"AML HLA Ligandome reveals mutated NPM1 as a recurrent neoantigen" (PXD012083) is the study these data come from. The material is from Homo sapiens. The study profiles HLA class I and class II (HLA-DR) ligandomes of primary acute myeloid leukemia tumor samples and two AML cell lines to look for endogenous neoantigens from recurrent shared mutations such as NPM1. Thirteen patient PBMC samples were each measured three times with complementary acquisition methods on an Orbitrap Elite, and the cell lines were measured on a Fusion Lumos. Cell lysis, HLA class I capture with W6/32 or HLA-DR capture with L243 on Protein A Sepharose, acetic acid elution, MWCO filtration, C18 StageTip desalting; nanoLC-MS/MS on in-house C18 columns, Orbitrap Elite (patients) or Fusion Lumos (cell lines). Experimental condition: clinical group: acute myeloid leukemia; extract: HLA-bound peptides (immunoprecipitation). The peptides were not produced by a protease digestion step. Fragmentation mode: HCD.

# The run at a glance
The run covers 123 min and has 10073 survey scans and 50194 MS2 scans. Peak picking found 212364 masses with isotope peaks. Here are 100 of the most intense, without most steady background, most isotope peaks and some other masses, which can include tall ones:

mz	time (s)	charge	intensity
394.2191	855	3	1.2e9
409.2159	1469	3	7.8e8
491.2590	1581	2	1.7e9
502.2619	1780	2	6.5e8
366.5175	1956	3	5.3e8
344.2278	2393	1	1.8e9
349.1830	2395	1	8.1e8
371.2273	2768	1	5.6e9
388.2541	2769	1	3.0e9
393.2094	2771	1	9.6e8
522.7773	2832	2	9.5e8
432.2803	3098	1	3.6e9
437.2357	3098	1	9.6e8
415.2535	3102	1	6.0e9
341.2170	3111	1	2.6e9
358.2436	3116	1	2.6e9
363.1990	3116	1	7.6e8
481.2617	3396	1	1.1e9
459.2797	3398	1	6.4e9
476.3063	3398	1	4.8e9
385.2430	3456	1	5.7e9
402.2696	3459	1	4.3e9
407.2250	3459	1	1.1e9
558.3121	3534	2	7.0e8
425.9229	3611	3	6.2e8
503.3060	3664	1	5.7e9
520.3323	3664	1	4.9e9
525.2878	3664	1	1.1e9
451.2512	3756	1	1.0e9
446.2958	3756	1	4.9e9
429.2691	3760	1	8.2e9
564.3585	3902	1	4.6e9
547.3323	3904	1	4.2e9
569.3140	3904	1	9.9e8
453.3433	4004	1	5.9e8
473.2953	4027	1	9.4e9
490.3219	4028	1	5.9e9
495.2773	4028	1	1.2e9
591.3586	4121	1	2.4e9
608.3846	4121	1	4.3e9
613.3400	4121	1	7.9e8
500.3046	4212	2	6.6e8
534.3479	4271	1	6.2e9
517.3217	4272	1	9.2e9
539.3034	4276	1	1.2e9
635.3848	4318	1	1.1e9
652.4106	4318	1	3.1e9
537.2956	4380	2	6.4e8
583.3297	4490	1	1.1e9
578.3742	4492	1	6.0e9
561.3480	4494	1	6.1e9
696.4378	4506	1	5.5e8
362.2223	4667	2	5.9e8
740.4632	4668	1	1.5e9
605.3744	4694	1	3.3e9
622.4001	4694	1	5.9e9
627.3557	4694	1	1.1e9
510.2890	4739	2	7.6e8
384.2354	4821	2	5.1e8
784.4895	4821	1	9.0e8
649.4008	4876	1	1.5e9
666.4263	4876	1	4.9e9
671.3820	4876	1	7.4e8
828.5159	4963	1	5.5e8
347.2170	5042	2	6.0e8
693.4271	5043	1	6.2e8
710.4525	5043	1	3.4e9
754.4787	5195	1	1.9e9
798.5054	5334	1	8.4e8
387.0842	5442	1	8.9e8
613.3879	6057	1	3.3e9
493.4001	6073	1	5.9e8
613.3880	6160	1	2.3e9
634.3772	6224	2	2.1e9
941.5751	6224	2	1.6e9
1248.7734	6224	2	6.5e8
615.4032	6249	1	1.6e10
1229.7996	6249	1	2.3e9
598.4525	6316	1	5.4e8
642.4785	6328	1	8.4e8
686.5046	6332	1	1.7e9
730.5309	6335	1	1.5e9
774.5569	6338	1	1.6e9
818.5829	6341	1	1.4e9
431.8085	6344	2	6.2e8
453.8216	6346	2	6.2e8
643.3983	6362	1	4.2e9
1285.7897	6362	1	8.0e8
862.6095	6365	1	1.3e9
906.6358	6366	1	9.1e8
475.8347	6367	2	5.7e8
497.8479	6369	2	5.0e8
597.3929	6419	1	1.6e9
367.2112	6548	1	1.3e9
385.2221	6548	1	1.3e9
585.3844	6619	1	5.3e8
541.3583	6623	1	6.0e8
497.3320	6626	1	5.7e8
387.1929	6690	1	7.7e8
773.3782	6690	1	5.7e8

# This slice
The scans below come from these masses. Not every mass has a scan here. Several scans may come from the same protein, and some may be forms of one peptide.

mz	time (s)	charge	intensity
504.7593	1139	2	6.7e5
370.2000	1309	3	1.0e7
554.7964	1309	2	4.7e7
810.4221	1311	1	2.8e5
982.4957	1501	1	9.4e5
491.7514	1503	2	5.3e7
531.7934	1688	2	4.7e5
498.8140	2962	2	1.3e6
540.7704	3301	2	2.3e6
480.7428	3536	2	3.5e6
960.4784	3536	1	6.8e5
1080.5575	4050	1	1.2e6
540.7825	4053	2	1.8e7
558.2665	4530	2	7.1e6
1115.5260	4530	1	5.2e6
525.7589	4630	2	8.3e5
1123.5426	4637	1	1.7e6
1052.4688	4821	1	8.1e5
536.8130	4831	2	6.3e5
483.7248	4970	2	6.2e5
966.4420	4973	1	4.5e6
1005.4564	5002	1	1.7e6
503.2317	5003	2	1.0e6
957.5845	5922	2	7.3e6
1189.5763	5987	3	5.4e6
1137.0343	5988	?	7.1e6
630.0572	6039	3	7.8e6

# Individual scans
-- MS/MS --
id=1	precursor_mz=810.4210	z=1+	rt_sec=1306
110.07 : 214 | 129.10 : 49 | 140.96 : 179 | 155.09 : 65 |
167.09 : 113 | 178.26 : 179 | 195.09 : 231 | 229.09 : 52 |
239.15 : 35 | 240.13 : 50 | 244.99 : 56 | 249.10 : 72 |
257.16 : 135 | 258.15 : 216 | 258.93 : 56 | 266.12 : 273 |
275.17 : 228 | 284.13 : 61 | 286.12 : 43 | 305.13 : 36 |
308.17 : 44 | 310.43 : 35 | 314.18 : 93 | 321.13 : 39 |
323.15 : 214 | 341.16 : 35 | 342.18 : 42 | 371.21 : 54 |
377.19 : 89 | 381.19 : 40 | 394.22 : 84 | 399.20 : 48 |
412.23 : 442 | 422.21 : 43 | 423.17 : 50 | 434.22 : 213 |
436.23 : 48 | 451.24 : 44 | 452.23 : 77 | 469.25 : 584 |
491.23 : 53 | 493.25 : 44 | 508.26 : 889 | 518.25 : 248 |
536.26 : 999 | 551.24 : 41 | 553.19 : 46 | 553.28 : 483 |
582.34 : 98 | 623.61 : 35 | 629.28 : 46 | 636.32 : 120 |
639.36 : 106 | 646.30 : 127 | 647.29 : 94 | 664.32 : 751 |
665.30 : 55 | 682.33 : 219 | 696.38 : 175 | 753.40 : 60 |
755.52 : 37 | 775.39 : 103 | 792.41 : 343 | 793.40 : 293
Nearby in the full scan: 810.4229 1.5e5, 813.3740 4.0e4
Peak labels: 275.17: y2 +QK, 412.23: y3 +H, 469.25: y4 +G, 582.34: y5 +I, 639.36: y6 +G, 696.38: y7 +G, 753.40: y8 +G, 229.09: b4, 342.18: b5 +I, 399.20: b6 +G, 536.26: b7 +H, 664.32: b8 +Q, 129.10: y1-H2O, 257.16: y2-H2O, 394.22: y3-H2O, 451.24: y4-H2O, 452.23: y4-NH3, 381.19: b6-H2O, 518.25: b7-H2O, 646.30: b8-H2O, 647.29: b8-NH3, 314.18: a5, 371.21: a6, 508.26: a7, 636.32: a8, 792.41: precursor-H2O, 793.40: precursor-NH3, 167.09: int(GH-CO), 195.09: int(GH), 266.12: int(HQ), 308.17: int(IGH), 323.15: int(GHQ), 436.23: int(IGHQ), 110.07: imm(H)
Top candidate: GGGGIGHQK (0.99)

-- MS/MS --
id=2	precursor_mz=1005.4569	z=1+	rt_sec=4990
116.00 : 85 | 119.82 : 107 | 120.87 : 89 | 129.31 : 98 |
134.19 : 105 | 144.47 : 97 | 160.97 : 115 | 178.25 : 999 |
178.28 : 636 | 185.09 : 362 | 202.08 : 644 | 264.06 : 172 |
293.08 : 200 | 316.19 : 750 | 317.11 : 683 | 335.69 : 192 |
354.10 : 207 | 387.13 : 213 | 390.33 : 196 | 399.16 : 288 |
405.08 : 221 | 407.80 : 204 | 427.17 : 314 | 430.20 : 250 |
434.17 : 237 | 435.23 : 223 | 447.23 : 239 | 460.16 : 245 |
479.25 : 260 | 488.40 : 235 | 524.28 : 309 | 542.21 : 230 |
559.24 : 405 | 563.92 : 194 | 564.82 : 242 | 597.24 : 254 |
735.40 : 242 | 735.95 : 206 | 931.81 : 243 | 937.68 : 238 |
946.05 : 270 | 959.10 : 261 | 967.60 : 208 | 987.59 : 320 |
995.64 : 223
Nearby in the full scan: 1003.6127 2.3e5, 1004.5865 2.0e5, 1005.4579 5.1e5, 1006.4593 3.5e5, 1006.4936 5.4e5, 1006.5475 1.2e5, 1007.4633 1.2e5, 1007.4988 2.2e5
Peak labels: 316.19: y3 +PSL, 447.23: y4 +M, 202.08: b2 +NS, 317.11: b3 +D, 559.24: b5 +LE, 542.21: b5-NH3
Top candidate: NSDLEMPSL (0.99)

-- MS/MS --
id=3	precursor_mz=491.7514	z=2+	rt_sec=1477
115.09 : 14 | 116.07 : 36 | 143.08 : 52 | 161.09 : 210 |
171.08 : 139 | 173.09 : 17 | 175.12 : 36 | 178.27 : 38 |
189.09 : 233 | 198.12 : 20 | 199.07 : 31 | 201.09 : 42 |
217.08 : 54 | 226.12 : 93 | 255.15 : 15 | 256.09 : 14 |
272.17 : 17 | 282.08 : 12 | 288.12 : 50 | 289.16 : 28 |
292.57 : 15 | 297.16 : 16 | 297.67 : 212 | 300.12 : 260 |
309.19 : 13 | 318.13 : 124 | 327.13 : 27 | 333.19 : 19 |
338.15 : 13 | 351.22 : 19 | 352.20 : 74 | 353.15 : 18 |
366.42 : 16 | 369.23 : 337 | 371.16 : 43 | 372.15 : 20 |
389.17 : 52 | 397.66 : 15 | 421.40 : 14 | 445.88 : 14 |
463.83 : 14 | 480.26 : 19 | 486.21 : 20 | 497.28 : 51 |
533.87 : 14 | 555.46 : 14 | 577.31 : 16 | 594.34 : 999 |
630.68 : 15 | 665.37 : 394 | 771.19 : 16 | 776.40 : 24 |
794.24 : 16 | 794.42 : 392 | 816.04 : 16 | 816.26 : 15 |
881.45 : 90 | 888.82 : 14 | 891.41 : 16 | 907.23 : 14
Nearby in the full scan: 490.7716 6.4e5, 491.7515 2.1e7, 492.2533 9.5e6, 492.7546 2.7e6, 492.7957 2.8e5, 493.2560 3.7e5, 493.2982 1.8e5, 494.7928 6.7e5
Peak labels: 175.12: y1 +R, 272.17: y2 +P, 369.23: y3 +P, 497.28: y4 +Q, 594.34: y5 +P, 297.67: y5++, 665.37: y6 +A, 333.19: y6++, 794.42: y7 +E, 881.45: y8 +S, 189.09: b2 +TS, 318.13: b3 +E, 389.17: b4 +A, 255.15: y2-NH3, 351.22: y3-H2O, 352.20: y3-NH3, 480.26: y4-NH3, 577.31: y5-NH3, 289.16: y5-NH3++, 776.40: y7-H2O, 171.08: b2-H2O, 300.12: b3-H2O, 371.16: b4-H2O, 161.09: a2, 173.09: int(EA-CO), 198.12: int(PQ-CO), 199.07: int(SE-H2O), 201.09: int(EA), 217.08: int(SE), 226.12: int(PQ), 288.12: int(SEA), 297.16: int(APQ)
Top candidate: TSEAPQPPR (0.99)

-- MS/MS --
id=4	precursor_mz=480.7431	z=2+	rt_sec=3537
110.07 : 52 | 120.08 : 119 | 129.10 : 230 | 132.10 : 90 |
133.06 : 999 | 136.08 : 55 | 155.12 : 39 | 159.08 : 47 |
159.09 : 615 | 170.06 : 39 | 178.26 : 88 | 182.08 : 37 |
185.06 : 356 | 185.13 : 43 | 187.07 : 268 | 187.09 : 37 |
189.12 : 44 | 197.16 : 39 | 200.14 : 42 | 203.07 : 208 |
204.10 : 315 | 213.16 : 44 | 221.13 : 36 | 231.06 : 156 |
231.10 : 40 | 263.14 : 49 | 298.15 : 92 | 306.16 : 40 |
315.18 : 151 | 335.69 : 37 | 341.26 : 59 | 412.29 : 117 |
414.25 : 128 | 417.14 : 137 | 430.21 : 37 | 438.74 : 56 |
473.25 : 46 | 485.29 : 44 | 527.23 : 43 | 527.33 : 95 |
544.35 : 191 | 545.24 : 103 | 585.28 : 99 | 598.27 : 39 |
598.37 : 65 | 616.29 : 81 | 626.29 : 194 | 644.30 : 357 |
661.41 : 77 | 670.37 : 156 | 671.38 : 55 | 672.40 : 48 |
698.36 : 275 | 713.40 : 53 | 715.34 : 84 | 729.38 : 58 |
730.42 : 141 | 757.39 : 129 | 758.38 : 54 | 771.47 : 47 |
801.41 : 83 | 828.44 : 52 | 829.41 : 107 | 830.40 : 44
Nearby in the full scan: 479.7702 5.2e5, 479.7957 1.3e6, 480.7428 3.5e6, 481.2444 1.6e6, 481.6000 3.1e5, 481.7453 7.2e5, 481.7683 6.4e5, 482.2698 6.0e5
Peak labels: 133.06: y1 +N, 204.10: y2 +A, 544.35: y5 +KVI, 730.42: y6 +W, 231.06: b2 +DD, 417.14: b3 +W, 545.24: b4 +K, 644.30: b5 +V, 757.39: b6 +I, 828.44: b7 +A, 187.07: y2-NH3, 527.33: y5-NH3, 713.40: y6-NH3, 527.23: b4-H2O, 626.29: b5-H2O, 203.07: a2, 185.13: int(IA), 213.16: int(VI), 315.18: int(WK), 341.26: int(KVI), 412.29: int(KVIA), 414.25: int(WKV), 430.21: int(DWK), 159.09: imm(W)
Top candidate: DDWKVIAN (0.99)

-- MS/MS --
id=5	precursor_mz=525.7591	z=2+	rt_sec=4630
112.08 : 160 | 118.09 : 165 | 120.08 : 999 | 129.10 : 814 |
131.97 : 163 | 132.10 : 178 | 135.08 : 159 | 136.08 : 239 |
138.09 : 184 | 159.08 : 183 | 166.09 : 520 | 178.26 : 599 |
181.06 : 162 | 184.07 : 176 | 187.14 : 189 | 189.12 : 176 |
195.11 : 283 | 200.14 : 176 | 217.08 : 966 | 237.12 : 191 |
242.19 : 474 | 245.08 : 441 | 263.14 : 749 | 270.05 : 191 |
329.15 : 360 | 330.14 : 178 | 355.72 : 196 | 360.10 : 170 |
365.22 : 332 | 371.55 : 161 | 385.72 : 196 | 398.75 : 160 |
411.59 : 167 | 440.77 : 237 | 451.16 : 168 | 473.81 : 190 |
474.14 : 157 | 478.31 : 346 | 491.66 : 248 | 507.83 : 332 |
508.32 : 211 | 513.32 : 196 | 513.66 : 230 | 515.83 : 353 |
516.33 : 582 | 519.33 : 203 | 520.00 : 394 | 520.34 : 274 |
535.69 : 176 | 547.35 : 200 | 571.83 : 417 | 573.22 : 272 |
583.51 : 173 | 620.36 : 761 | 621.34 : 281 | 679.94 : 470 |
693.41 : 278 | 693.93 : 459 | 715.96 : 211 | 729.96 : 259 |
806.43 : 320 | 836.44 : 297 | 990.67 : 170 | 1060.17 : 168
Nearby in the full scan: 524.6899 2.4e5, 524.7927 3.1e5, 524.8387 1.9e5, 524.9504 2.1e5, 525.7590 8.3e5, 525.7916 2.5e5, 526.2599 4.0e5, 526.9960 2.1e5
Peak labels: 166.09: y1 +F, 237.12: y2 +A, 365.22: y3 +K, 478.31: y4 +L, 806.43: y7 +DNV, 245.08: b2 +DE, 360.10: b3 +D, 474.14: b4 +N, 573.22: b5 +V, 217.08: a2, 329.15: int(DNV), 120.08: imm(F)
Top candidate: DEDNVLKAF (0.99)

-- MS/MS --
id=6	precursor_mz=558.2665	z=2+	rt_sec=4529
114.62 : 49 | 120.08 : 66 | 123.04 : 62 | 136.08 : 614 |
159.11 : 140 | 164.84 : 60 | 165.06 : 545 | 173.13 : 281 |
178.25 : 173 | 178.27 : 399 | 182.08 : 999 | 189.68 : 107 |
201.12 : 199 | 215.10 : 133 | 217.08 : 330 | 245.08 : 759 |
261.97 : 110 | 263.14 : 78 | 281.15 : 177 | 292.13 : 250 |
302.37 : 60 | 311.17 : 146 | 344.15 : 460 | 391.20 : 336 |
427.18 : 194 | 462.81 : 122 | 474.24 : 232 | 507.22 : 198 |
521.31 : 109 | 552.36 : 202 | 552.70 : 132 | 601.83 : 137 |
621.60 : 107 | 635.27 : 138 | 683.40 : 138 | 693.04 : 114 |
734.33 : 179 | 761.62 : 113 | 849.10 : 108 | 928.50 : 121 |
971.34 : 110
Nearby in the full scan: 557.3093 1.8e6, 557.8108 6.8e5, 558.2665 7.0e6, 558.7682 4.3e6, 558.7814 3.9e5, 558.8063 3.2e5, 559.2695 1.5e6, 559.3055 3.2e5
Peak labels: 182.08: y1 +Y, 281.15: y2 +V, 245.08: b2 +DE, 344.15: b3 +V, 635.27: b5 +YQ, 734.33: b6 +V, 217.08: a2, 173.13: int(VT-CO), 201.12: int(VT), 292.13: int(YQ), 391.20: int(VYQ), 136.08: imm(Y)
Top candidate: DEVYQVTVY (0.99)

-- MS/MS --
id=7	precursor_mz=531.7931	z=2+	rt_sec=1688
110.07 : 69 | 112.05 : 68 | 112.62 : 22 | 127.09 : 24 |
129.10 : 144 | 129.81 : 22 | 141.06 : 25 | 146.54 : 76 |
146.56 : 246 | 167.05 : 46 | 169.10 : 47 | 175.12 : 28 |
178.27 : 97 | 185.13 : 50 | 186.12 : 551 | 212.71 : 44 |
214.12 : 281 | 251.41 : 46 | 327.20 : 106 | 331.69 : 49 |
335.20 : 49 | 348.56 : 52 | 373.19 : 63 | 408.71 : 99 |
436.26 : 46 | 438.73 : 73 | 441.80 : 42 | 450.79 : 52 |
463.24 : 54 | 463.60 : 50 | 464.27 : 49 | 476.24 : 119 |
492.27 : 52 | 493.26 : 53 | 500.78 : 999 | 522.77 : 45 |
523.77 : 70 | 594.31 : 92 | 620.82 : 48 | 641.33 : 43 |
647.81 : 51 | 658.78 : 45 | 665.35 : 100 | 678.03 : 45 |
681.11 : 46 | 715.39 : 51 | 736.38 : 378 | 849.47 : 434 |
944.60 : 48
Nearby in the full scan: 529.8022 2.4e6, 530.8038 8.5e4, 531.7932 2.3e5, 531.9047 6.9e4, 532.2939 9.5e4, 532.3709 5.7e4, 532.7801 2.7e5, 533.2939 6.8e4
Peak labels: 335.20: y3 +TSK, 493.26: y5 +GT, 594.31: y6 +T, 665.35: y7 +A, 736.38: y8 +A, 849.47: y9 +I, 214.12: b2 +NV, 327.20: b3 +I, 129.10: y1-H2O, 476.24: y5-NH3, 186.12: a2, 185.13: int(IA)
Top candidate: NVIAATGTTSK (0.99)

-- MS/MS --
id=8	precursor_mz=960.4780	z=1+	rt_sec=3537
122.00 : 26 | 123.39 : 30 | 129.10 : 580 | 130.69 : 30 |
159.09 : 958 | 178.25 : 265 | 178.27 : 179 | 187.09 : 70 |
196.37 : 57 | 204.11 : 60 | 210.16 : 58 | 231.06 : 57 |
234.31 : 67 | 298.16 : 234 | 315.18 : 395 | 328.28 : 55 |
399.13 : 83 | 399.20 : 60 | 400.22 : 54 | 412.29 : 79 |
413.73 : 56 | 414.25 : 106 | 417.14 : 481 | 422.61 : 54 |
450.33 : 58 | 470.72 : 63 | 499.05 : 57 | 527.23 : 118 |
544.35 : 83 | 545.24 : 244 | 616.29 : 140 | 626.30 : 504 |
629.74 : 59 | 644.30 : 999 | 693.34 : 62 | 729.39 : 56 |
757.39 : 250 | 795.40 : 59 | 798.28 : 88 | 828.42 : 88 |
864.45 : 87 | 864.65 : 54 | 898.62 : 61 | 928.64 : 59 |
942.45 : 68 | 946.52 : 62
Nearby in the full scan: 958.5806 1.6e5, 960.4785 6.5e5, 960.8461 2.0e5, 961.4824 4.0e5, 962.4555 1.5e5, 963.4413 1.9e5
Same neutral mass as scan 4, in a different charge state and at about the same time. Recurring here: that scan's b2, b3, b4, b5, b6, b7 and y5.
Peak labels: 544.35: y5, 231.06: b2 +DD, 417.14: b3 +W, 545.24: b4 +K, 644.30: b5 +V, 757.39: b6 +I, 828.42: b7 +A, 527.23: b4-H2O, 626.30: b5-H2O, 729.39: a6, 942.45: precursor-H2O, 315.18: int(WK), 412.29: int(KVIA), 414.25: int(WKV), 159.09: imm(W)
Top candidate: DDWKVIAN (0.99)

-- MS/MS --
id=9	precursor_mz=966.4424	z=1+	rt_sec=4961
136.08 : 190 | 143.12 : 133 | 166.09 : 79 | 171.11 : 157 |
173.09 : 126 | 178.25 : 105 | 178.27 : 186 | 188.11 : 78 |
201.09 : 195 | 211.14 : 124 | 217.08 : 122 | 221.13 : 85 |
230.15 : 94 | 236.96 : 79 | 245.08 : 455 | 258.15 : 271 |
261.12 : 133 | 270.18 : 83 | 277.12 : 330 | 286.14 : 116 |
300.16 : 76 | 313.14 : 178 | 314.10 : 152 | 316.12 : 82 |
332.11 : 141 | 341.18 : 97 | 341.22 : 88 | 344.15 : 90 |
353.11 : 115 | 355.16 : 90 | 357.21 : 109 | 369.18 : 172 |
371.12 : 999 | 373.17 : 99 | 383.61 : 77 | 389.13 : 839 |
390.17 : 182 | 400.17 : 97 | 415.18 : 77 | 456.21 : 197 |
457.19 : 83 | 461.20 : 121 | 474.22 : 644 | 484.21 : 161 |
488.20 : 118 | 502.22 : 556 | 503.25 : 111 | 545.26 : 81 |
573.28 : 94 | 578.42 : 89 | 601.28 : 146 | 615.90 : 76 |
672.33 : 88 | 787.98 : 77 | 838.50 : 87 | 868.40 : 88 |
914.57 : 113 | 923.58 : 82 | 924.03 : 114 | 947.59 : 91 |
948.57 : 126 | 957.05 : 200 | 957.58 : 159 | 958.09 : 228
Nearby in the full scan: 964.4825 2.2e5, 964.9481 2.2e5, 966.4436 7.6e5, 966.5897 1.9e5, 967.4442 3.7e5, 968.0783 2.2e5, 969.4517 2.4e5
Peak labels: 166.09: y1 +F, 245.08: b2 +DE, 332.11: b3 +S, 389.13: b4 +G, 502.22: b5 +I, 601.28: b6 +V, 672.33: b7 +A, 277.12: y2-H2O, 371.12: b4-H2O, 484.21: b5-H2O, 217.08: a2, 474.22: a5, 258.15: int(SGI), 270.18: int(GIV), 300.16: int(VAE), 357.21: int(SGIV)
Top candidate: DESGIVAEF (0.99)

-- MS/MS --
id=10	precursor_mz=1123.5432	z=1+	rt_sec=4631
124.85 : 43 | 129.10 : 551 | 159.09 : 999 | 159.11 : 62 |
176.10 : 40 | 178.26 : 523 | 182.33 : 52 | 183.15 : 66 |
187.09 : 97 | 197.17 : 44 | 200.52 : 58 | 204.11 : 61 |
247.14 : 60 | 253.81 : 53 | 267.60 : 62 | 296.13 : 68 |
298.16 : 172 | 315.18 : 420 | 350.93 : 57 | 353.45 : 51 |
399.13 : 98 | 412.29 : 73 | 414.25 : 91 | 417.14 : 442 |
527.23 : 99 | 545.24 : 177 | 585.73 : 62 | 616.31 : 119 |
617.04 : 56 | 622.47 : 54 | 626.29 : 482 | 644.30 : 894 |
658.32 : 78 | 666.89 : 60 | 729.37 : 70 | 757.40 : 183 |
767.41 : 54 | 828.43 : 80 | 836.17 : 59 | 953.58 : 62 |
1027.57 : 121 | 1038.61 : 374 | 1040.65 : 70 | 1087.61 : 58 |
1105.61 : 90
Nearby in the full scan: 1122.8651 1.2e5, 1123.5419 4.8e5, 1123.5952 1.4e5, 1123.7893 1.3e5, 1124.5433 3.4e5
Against scan 4, this peptide measures about 163.06 Da heavier. The peaks in common include that scan's b3, b4, b5, b6 and b7. Shifted by that mass: that scan's y1 to 296.13 (y2 here).
Peak labels: 296.13: y2 +NY, 417.14: b3 +DDW, 545.24: b4 +K, 644.30: b5 +V, 757.40: b6 +I, 828.43: b7 +A, 527.23: b4-H2O, 626.29: b5-H2O, 414.25: int(WKV), 159.09: imm(W)
Top candidate: DDWKVIANY (0.99)

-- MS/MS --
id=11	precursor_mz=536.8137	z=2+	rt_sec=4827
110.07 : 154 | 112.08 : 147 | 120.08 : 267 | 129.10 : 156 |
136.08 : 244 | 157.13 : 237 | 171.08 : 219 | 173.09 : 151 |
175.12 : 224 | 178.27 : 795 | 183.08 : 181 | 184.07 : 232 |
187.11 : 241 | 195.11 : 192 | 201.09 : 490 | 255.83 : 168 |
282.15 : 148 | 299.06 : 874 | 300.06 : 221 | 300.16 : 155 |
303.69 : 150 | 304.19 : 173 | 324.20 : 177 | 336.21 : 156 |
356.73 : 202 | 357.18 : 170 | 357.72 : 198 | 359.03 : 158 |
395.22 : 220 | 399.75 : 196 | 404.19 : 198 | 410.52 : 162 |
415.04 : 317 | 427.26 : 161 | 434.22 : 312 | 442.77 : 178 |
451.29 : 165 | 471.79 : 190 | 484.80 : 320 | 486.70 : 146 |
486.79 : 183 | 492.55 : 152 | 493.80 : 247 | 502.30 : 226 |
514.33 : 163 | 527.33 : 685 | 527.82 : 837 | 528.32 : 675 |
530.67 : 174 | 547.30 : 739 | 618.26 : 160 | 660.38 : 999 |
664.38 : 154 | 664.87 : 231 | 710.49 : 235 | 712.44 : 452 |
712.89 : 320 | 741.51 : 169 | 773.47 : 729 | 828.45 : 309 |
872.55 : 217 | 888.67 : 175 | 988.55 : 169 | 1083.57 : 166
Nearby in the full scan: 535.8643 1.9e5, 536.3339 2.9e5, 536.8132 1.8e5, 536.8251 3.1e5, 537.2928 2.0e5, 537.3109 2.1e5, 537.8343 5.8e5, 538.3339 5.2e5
Peak labels: 175.12: y1 +R, 434.22: y3 +MQ, 547.30: y4 +L, 660.38: y5 +L, 773.47: y6 +L, 872.55: y7 +V, 201.09: b2 +EA, 300.16: b3 +V, 183.08: b2-H2O, 282.15: b3-H2O, 395.22: b4-H2O, 173.09: a2
Top candidate: EAVLLLMQR (0.99)

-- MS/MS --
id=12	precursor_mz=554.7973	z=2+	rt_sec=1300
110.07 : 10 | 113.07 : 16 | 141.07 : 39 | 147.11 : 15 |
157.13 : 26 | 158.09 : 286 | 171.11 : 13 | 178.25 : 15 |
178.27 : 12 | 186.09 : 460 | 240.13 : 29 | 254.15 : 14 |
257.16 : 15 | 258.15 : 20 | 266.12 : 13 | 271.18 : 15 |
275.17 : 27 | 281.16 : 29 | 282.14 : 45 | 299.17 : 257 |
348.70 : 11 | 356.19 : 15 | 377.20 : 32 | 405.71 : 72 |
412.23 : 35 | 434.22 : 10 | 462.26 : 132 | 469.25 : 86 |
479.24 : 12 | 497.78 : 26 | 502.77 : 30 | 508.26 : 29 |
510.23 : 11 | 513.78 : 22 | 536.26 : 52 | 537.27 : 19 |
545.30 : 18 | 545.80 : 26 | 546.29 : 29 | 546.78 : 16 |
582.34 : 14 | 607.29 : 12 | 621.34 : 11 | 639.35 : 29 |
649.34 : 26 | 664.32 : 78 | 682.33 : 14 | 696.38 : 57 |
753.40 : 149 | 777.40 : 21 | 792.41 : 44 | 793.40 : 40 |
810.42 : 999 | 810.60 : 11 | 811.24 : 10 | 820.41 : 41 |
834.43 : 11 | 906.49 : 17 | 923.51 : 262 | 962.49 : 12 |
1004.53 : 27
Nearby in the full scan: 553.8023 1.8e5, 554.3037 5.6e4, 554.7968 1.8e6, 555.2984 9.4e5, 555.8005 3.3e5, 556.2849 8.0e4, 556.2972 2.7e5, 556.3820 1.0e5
Against scan 1, the neutral mass is about 298.17 Da heavier. Recurring here: scan 1's y2, y3, y4, y5, y7 and y8. Shifted by that mass: scan 1's b7 to 834.43 (b10 here), b8 to 962.49 (b11 here).
Peak labels: 147.11: y1 +K, 275.17: y2 +Q, 412.23: y3 +H, 469.25: y4 +G, 582.34: y5 +I, 696.38: y7 +GG, 348.70: y7++, 753.40: y8 +G, 377.20: y8++, 810.42: y9 +G, 405.71: y9++, 923.51: y10 +I, 462.26: y10++, 497.78: y11++ +A, 186.09: b2 +NA, 299.17: b3 +I, 356.19: b4 +G, 834.43: b10, 962.49: b11 +Q, 257.16: y2-H2O, 258.15: y2-NH3, 793.40: y9-NH3, 281.16: b3-H2O, 282.14: b3-NH3, 510.23: b7-NH3, 158.09: a2, 271.18: a3, 545.80: precursor-H2O++, 171.11: int(IG), 266.12: int(HQ), 110.07: imm(H)
Top candidate: NAIGGGGIGHQK (0.99)

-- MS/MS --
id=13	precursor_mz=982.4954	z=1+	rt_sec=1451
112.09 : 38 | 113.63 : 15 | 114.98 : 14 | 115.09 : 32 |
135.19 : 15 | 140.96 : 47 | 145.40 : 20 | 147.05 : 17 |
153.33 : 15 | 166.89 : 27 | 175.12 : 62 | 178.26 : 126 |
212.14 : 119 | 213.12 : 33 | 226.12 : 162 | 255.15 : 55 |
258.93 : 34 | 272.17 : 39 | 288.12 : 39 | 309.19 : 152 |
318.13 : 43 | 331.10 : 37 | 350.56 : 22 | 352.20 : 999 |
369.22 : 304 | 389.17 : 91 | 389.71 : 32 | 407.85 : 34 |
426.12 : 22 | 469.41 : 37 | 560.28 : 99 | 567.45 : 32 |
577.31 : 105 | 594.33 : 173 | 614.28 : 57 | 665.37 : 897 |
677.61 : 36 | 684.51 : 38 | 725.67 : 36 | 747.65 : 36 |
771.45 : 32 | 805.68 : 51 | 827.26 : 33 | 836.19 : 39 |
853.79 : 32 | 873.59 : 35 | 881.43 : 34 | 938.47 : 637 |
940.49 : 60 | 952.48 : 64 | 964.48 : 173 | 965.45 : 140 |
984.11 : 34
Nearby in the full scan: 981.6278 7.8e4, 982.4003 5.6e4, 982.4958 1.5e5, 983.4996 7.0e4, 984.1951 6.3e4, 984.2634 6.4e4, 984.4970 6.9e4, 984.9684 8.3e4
Same neutral mass as scan 3, at another charge and at about the same time. Shared peaks include that scan's b3, b4, y1, y2, y3, y5 and y6.
Peak labels: 175.12: y1 +R, 272.17: y2 +P, 369.22: y3 +P, 594.33: y5 +PQ, 665.37: y6 +A, 318.13: b3 +TSE, 389.17: b4 +A, 614.28: b6 +PQ, 577.31: y5-NH3, 964.48: precursor-H2O, 288.12: int(SEA), 112.09: imm(R-NH3)
Top candidate: TSEAPQPPR (0.99)

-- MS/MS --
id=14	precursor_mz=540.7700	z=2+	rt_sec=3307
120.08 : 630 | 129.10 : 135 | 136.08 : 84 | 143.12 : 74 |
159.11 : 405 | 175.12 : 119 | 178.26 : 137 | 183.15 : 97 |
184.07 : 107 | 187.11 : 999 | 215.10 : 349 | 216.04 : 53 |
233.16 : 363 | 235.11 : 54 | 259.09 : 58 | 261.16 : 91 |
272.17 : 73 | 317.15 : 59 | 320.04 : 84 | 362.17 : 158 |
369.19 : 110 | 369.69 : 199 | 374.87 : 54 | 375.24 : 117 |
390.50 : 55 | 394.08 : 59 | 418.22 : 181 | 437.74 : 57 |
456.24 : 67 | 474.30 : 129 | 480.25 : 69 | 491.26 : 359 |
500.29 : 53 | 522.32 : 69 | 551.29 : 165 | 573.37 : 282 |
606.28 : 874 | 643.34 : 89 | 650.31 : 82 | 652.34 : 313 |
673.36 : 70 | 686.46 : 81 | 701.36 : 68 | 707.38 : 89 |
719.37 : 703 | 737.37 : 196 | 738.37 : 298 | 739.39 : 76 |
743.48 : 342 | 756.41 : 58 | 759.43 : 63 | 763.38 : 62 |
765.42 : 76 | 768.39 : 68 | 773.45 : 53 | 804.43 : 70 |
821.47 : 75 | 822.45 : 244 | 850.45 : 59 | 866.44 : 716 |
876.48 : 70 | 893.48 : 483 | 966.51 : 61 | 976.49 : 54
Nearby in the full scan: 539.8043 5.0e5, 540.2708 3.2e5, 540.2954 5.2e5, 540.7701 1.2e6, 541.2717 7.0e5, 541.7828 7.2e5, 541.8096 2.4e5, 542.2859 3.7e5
Peak labels: 175.12: y1 +R, 491.26: y4 +STQ, 606.28: y5 +D, 719.37: y6 +L, 866.44: y7 +F, 215.10: b2 +DV, 362.17: b3 +F, 701.36: y6-H2O, 187.11: a2, 233.16: int(FL-CO), 261.16: int(FL), 317.15: int(STQ), 120.08: imm(F)
Top candidate: DVFLDSTQR (0.99)
Probable co-eluting peptide: SVAGLTAAAYR/2 at m/z 540.30, with 551.29: y5, 652.34: y6, 765.42: y7, 822.45: y8, 893.48: y9

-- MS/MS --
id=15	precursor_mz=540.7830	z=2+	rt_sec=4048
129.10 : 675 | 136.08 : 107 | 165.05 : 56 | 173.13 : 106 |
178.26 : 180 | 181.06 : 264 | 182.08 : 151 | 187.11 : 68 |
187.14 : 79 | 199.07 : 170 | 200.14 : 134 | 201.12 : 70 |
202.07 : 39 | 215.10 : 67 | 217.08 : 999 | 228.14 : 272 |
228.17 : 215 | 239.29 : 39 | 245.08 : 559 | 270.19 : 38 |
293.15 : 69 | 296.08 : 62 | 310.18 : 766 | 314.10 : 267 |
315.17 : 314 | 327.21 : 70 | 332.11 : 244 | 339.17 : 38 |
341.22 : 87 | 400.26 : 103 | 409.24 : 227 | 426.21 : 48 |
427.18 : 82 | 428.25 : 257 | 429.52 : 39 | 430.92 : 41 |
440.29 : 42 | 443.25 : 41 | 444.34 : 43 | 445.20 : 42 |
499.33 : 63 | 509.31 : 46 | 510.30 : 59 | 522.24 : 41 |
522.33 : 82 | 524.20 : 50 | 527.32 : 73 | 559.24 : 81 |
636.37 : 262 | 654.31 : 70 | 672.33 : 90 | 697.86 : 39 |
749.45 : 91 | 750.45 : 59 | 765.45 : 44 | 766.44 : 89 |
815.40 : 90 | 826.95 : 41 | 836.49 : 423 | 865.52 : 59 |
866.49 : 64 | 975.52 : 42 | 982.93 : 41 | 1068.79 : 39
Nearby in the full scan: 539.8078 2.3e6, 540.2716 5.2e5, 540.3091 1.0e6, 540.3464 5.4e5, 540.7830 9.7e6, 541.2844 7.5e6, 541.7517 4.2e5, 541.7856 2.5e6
Peak labels: 182.08: y1 +Y, 310.18: y2 +K, 409.24: y3 +V, 522.33: y4 +L, 836.49: y7 +KAD, 245.08: b2 +ED, 559.24: b5 +KAD, 672.33: b6 +L, 293.15: y2-NH3, 426.21: b4-H2O, 427.18: b4-NH3, 654.31: b6-H2O, 217.08: a2, 200.14: int(KA), 228.17: int(VK), 315.17: int(DKA), 428.25: int(KADL), 136.08: imm(Y)
Top candidate: EDKADLVKY (0.98)

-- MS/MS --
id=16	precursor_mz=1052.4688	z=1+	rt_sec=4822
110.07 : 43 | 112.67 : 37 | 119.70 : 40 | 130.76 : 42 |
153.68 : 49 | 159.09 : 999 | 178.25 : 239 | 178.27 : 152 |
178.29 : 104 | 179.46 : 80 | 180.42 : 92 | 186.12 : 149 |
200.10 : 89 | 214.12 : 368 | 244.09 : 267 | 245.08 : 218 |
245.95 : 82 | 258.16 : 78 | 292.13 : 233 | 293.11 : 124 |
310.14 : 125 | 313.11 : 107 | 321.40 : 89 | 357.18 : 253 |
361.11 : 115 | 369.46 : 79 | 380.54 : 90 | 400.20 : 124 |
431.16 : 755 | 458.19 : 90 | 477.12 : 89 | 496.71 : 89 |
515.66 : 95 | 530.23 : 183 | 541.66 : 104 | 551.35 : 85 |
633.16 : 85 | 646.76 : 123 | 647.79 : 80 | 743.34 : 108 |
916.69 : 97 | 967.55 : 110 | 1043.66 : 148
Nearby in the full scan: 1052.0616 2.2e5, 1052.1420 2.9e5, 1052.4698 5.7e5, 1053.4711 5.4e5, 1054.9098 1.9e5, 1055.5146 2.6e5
Peak labels: 310.14: y2 +QY, 245.08: b2 +DE, 431.16: b3 +W, 530.23: b4 +V, 743.34: b6 +NV, 292.13: y2-H2O, 400.20: int(WVN), 159.09: imm(W)
Top candidate: DEWVNVQY (0.95)

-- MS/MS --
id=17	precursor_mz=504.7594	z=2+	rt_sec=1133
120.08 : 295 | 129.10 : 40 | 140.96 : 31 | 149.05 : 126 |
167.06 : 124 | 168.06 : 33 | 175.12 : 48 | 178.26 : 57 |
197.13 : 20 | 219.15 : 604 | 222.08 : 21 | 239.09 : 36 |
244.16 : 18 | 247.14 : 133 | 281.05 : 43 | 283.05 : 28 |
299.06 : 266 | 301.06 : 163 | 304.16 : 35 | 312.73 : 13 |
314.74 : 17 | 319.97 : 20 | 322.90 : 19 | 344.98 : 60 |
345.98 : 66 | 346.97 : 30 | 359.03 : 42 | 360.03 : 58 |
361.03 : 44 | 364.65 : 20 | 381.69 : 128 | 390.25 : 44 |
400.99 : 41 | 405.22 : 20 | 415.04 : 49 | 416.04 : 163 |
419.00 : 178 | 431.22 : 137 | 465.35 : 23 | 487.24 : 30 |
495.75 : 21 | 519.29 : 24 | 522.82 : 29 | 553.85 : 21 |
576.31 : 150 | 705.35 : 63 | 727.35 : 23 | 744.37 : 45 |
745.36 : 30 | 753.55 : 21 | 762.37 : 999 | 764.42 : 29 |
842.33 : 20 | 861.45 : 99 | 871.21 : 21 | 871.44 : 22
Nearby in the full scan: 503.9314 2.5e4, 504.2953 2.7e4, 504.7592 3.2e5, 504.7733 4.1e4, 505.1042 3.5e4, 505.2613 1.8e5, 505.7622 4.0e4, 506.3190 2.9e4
Peak labels: 175.12: y1 +R, 390.25: y3 +SK, 519.29: y4 +E, 576.31: y5 +G, 705.35: y6 +E, 762.37: y7 +G, 381.69: y7++, 861.45: y8 +V, 431.22: y8++, 247.14: b2 +FV, 304.16: b3 +G, 744.37: y7-H2O, 219.15: a2, 495.75: precursor-H2O++, 120.08: imm(F)
Top candidate: FVGEGESKR (0.99)

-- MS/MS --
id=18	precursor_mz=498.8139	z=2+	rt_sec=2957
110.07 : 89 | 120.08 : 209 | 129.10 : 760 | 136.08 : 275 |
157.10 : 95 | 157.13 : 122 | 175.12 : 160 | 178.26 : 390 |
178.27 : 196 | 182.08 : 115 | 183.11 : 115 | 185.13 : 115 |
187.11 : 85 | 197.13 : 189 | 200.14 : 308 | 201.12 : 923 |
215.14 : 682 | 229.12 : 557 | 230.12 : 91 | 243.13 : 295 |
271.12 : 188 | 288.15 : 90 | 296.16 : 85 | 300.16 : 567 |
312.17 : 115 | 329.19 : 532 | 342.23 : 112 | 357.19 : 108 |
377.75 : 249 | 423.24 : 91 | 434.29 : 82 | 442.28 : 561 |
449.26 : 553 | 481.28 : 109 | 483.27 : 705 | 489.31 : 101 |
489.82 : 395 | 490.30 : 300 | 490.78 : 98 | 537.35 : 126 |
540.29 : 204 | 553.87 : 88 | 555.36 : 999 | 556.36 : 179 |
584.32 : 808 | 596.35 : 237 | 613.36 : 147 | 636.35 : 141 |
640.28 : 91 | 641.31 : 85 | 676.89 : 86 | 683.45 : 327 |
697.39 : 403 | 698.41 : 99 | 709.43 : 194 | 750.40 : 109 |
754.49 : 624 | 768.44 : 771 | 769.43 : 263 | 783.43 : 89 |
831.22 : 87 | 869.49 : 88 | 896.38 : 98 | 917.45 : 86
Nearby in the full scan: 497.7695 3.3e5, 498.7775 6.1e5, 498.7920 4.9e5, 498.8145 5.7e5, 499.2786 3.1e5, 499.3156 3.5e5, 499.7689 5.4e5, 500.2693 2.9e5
Peak labels: 175.12: y1 +R, 329.19: y3 +PG, 442.28: y4 +L, 683.45: y6 +KL, 342.23: y6++, 754.49: y7 +A, 377.75: y7++, 434.29: y8++ +I, 243.13: b2 +EI, 312.17: y3-NH3, 296.16: b3-H2O, 537.35: b5-H2O, 215.14: a2, 489.82: precursor-H2O++, 490.30: precursor-NH3++
Top candidate: EIAKLLPGR (0.99)

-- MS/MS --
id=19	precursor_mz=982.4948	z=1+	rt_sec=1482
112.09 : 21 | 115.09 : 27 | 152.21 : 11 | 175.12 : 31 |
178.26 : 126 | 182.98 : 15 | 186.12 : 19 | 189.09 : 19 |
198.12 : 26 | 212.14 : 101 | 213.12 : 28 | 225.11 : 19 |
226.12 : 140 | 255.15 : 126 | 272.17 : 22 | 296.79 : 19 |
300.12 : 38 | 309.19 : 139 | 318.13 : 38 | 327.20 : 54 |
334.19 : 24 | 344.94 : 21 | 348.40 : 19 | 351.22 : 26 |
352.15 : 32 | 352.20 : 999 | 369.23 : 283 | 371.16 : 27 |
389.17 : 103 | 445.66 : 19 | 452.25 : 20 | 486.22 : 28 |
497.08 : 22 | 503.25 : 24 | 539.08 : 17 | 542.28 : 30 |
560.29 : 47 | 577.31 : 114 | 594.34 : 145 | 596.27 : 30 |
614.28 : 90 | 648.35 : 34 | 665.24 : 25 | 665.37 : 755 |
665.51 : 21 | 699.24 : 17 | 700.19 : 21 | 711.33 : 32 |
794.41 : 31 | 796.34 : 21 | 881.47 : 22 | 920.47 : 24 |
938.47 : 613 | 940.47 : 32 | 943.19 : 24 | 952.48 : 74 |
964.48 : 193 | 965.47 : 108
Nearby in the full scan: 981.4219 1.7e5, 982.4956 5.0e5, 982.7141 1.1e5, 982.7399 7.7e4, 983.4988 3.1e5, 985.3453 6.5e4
Same precursor as scan 13. The peaks in common include scan 13's b3, b4, b6, y1, y2, y3, y5 and y6.
Peak labels: 175.12: y1 +R, 272.17: y2 +P, 369.23: y3 +P, 594.34: y5 +PQ, 665.37: y6 +A, 794.41: y7 +E, 189.09: b2 +TS, 318.13: b3 +E, 389.17: b4 +A, 486.22: b5 +P, 614.28: b6 +Q, 711.33: b7 +P, 351.22: y3-H2O, 577.31: y5-NH3, 648.35: y6-NH3, 371.16: b4-H2O, 596.27: b6-H2O, 964.48: precursor-H2O, 965.47: precursor-NH3, 198.12: int(PQ-CO), 226.12: int(PQ), 112.09: imm(R-NH3)
Top candidate: TSEAPQPPR (0.99)

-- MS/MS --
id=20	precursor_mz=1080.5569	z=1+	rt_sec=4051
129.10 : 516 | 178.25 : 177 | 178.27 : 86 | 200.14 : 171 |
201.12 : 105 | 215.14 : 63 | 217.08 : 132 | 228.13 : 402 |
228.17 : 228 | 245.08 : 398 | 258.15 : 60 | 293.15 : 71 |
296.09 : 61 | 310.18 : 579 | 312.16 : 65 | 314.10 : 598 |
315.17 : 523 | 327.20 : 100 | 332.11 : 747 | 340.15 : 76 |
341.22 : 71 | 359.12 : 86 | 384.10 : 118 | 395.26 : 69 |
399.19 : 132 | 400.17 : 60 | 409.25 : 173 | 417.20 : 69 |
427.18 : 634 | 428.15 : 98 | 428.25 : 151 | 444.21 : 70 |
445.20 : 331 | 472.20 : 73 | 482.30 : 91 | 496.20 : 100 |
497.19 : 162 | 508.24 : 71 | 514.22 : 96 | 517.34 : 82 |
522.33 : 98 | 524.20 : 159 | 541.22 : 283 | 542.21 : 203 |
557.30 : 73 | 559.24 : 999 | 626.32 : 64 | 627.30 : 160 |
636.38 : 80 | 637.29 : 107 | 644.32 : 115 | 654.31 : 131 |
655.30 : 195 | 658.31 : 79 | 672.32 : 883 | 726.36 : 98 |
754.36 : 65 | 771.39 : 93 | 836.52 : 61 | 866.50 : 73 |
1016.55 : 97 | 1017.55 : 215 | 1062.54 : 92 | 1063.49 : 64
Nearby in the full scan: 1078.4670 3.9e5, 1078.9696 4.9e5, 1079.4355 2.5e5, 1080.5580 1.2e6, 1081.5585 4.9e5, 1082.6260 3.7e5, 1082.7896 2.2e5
Peak labels: 310.18: y2 +YK, 409.25: y3 +V, 522.33: y4 +I, 444.21: b4, 559.24: b5 +D, 672.32: b6 +I, 771.39: b7 +V, 129.10: y1-H2O, 427.18: b4-NH3, 541.22: b5-H2O, 542.21: b5-NH3, 654.31: b6-H2O, 655.30: b6-NH3, 754.36: b7-NH3, 644.32: a6
Top candidate: DQISDIVYK (0.80); else EDKADLVKY (0.10)

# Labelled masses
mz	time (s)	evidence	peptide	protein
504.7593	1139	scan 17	FVGEGESKR	MDN1
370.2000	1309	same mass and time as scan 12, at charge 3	NAIGGGGIGHQK	ETV3
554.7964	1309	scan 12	NAIGGGGIGHQK	ETV3
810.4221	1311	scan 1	GGGGIGHQK	ETV3
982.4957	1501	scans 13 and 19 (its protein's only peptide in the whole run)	TSEAPQPPR	MORF4L2 (rests on one peptide)
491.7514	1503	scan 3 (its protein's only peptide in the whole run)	TSEAPQPPR	MORF4L2 (rests on one peptide)
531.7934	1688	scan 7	NVIAATGTTSK	RPAP3
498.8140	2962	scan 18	EIAKLLPGR	MYB (or a close relative)
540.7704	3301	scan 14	DVFLDSTQR	RPAP3
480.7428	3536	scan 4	DDWKVIAN	MYB
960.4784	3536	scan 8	DDWKVIAN	MYB
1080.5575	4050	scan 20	DQISDIVYK (uncertain)	-
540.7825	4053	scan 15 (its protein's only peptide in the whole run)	EDKADLVKY	GP2 (rests on one peptide)
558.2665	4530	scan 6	DEVYQVTVY	MDM2
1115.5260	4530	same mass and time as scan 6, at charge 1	DEVYQVTVY	MDM2
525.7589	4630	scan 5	DEDNVLKAF	MYB
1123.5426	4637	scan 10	DDWKVIANY	MYB
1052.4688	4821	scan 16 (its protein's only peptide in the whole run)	DEWVNVQY	PLEKHM1 (rests on one peptide)
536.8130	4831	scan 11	EAVLLLMQR	MDN1
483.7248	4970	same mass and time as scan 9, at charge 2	DESGIVAEF	MYB
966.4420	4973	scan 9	DESGIVAEF	MYB
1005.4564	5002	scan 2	NSDLEMPSL	MYB
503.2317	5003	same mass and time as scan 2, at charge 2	NSDLEMPSL	MYB
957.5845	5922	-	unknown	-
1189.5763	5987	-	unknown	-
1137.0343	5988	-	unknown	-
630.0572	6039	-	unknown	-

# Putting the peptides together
- Scans 1 and 12: 2 peptides of ETS translocation variant 3 (ETV3, P41162). These scans cover residues 213-224 of its 512 residues.
- Scans 2, 4, 5, 8, 9, 10 and 18: 6 peptides of Transcriptional activator Myb (MYB, P10242). These scans cover residues 61-69, 168-176, 411-419, 507-515 and 581-589 of its 640 residues. 1 of the peptides could also come from a close relative.
- Scans 7 and 14: 2 peptides of RNA polymerase II-associated protein 3 (RPAP3, Q9H6T3). These scans cover residues 405-413 and 467-477 of its 665 residues.
- Scans 11 and 17: 2 peptides of Midasin (MDN1, Q9NU22). These scans cover residues 2175-2183 and 3204-3212 of its 5596 residues.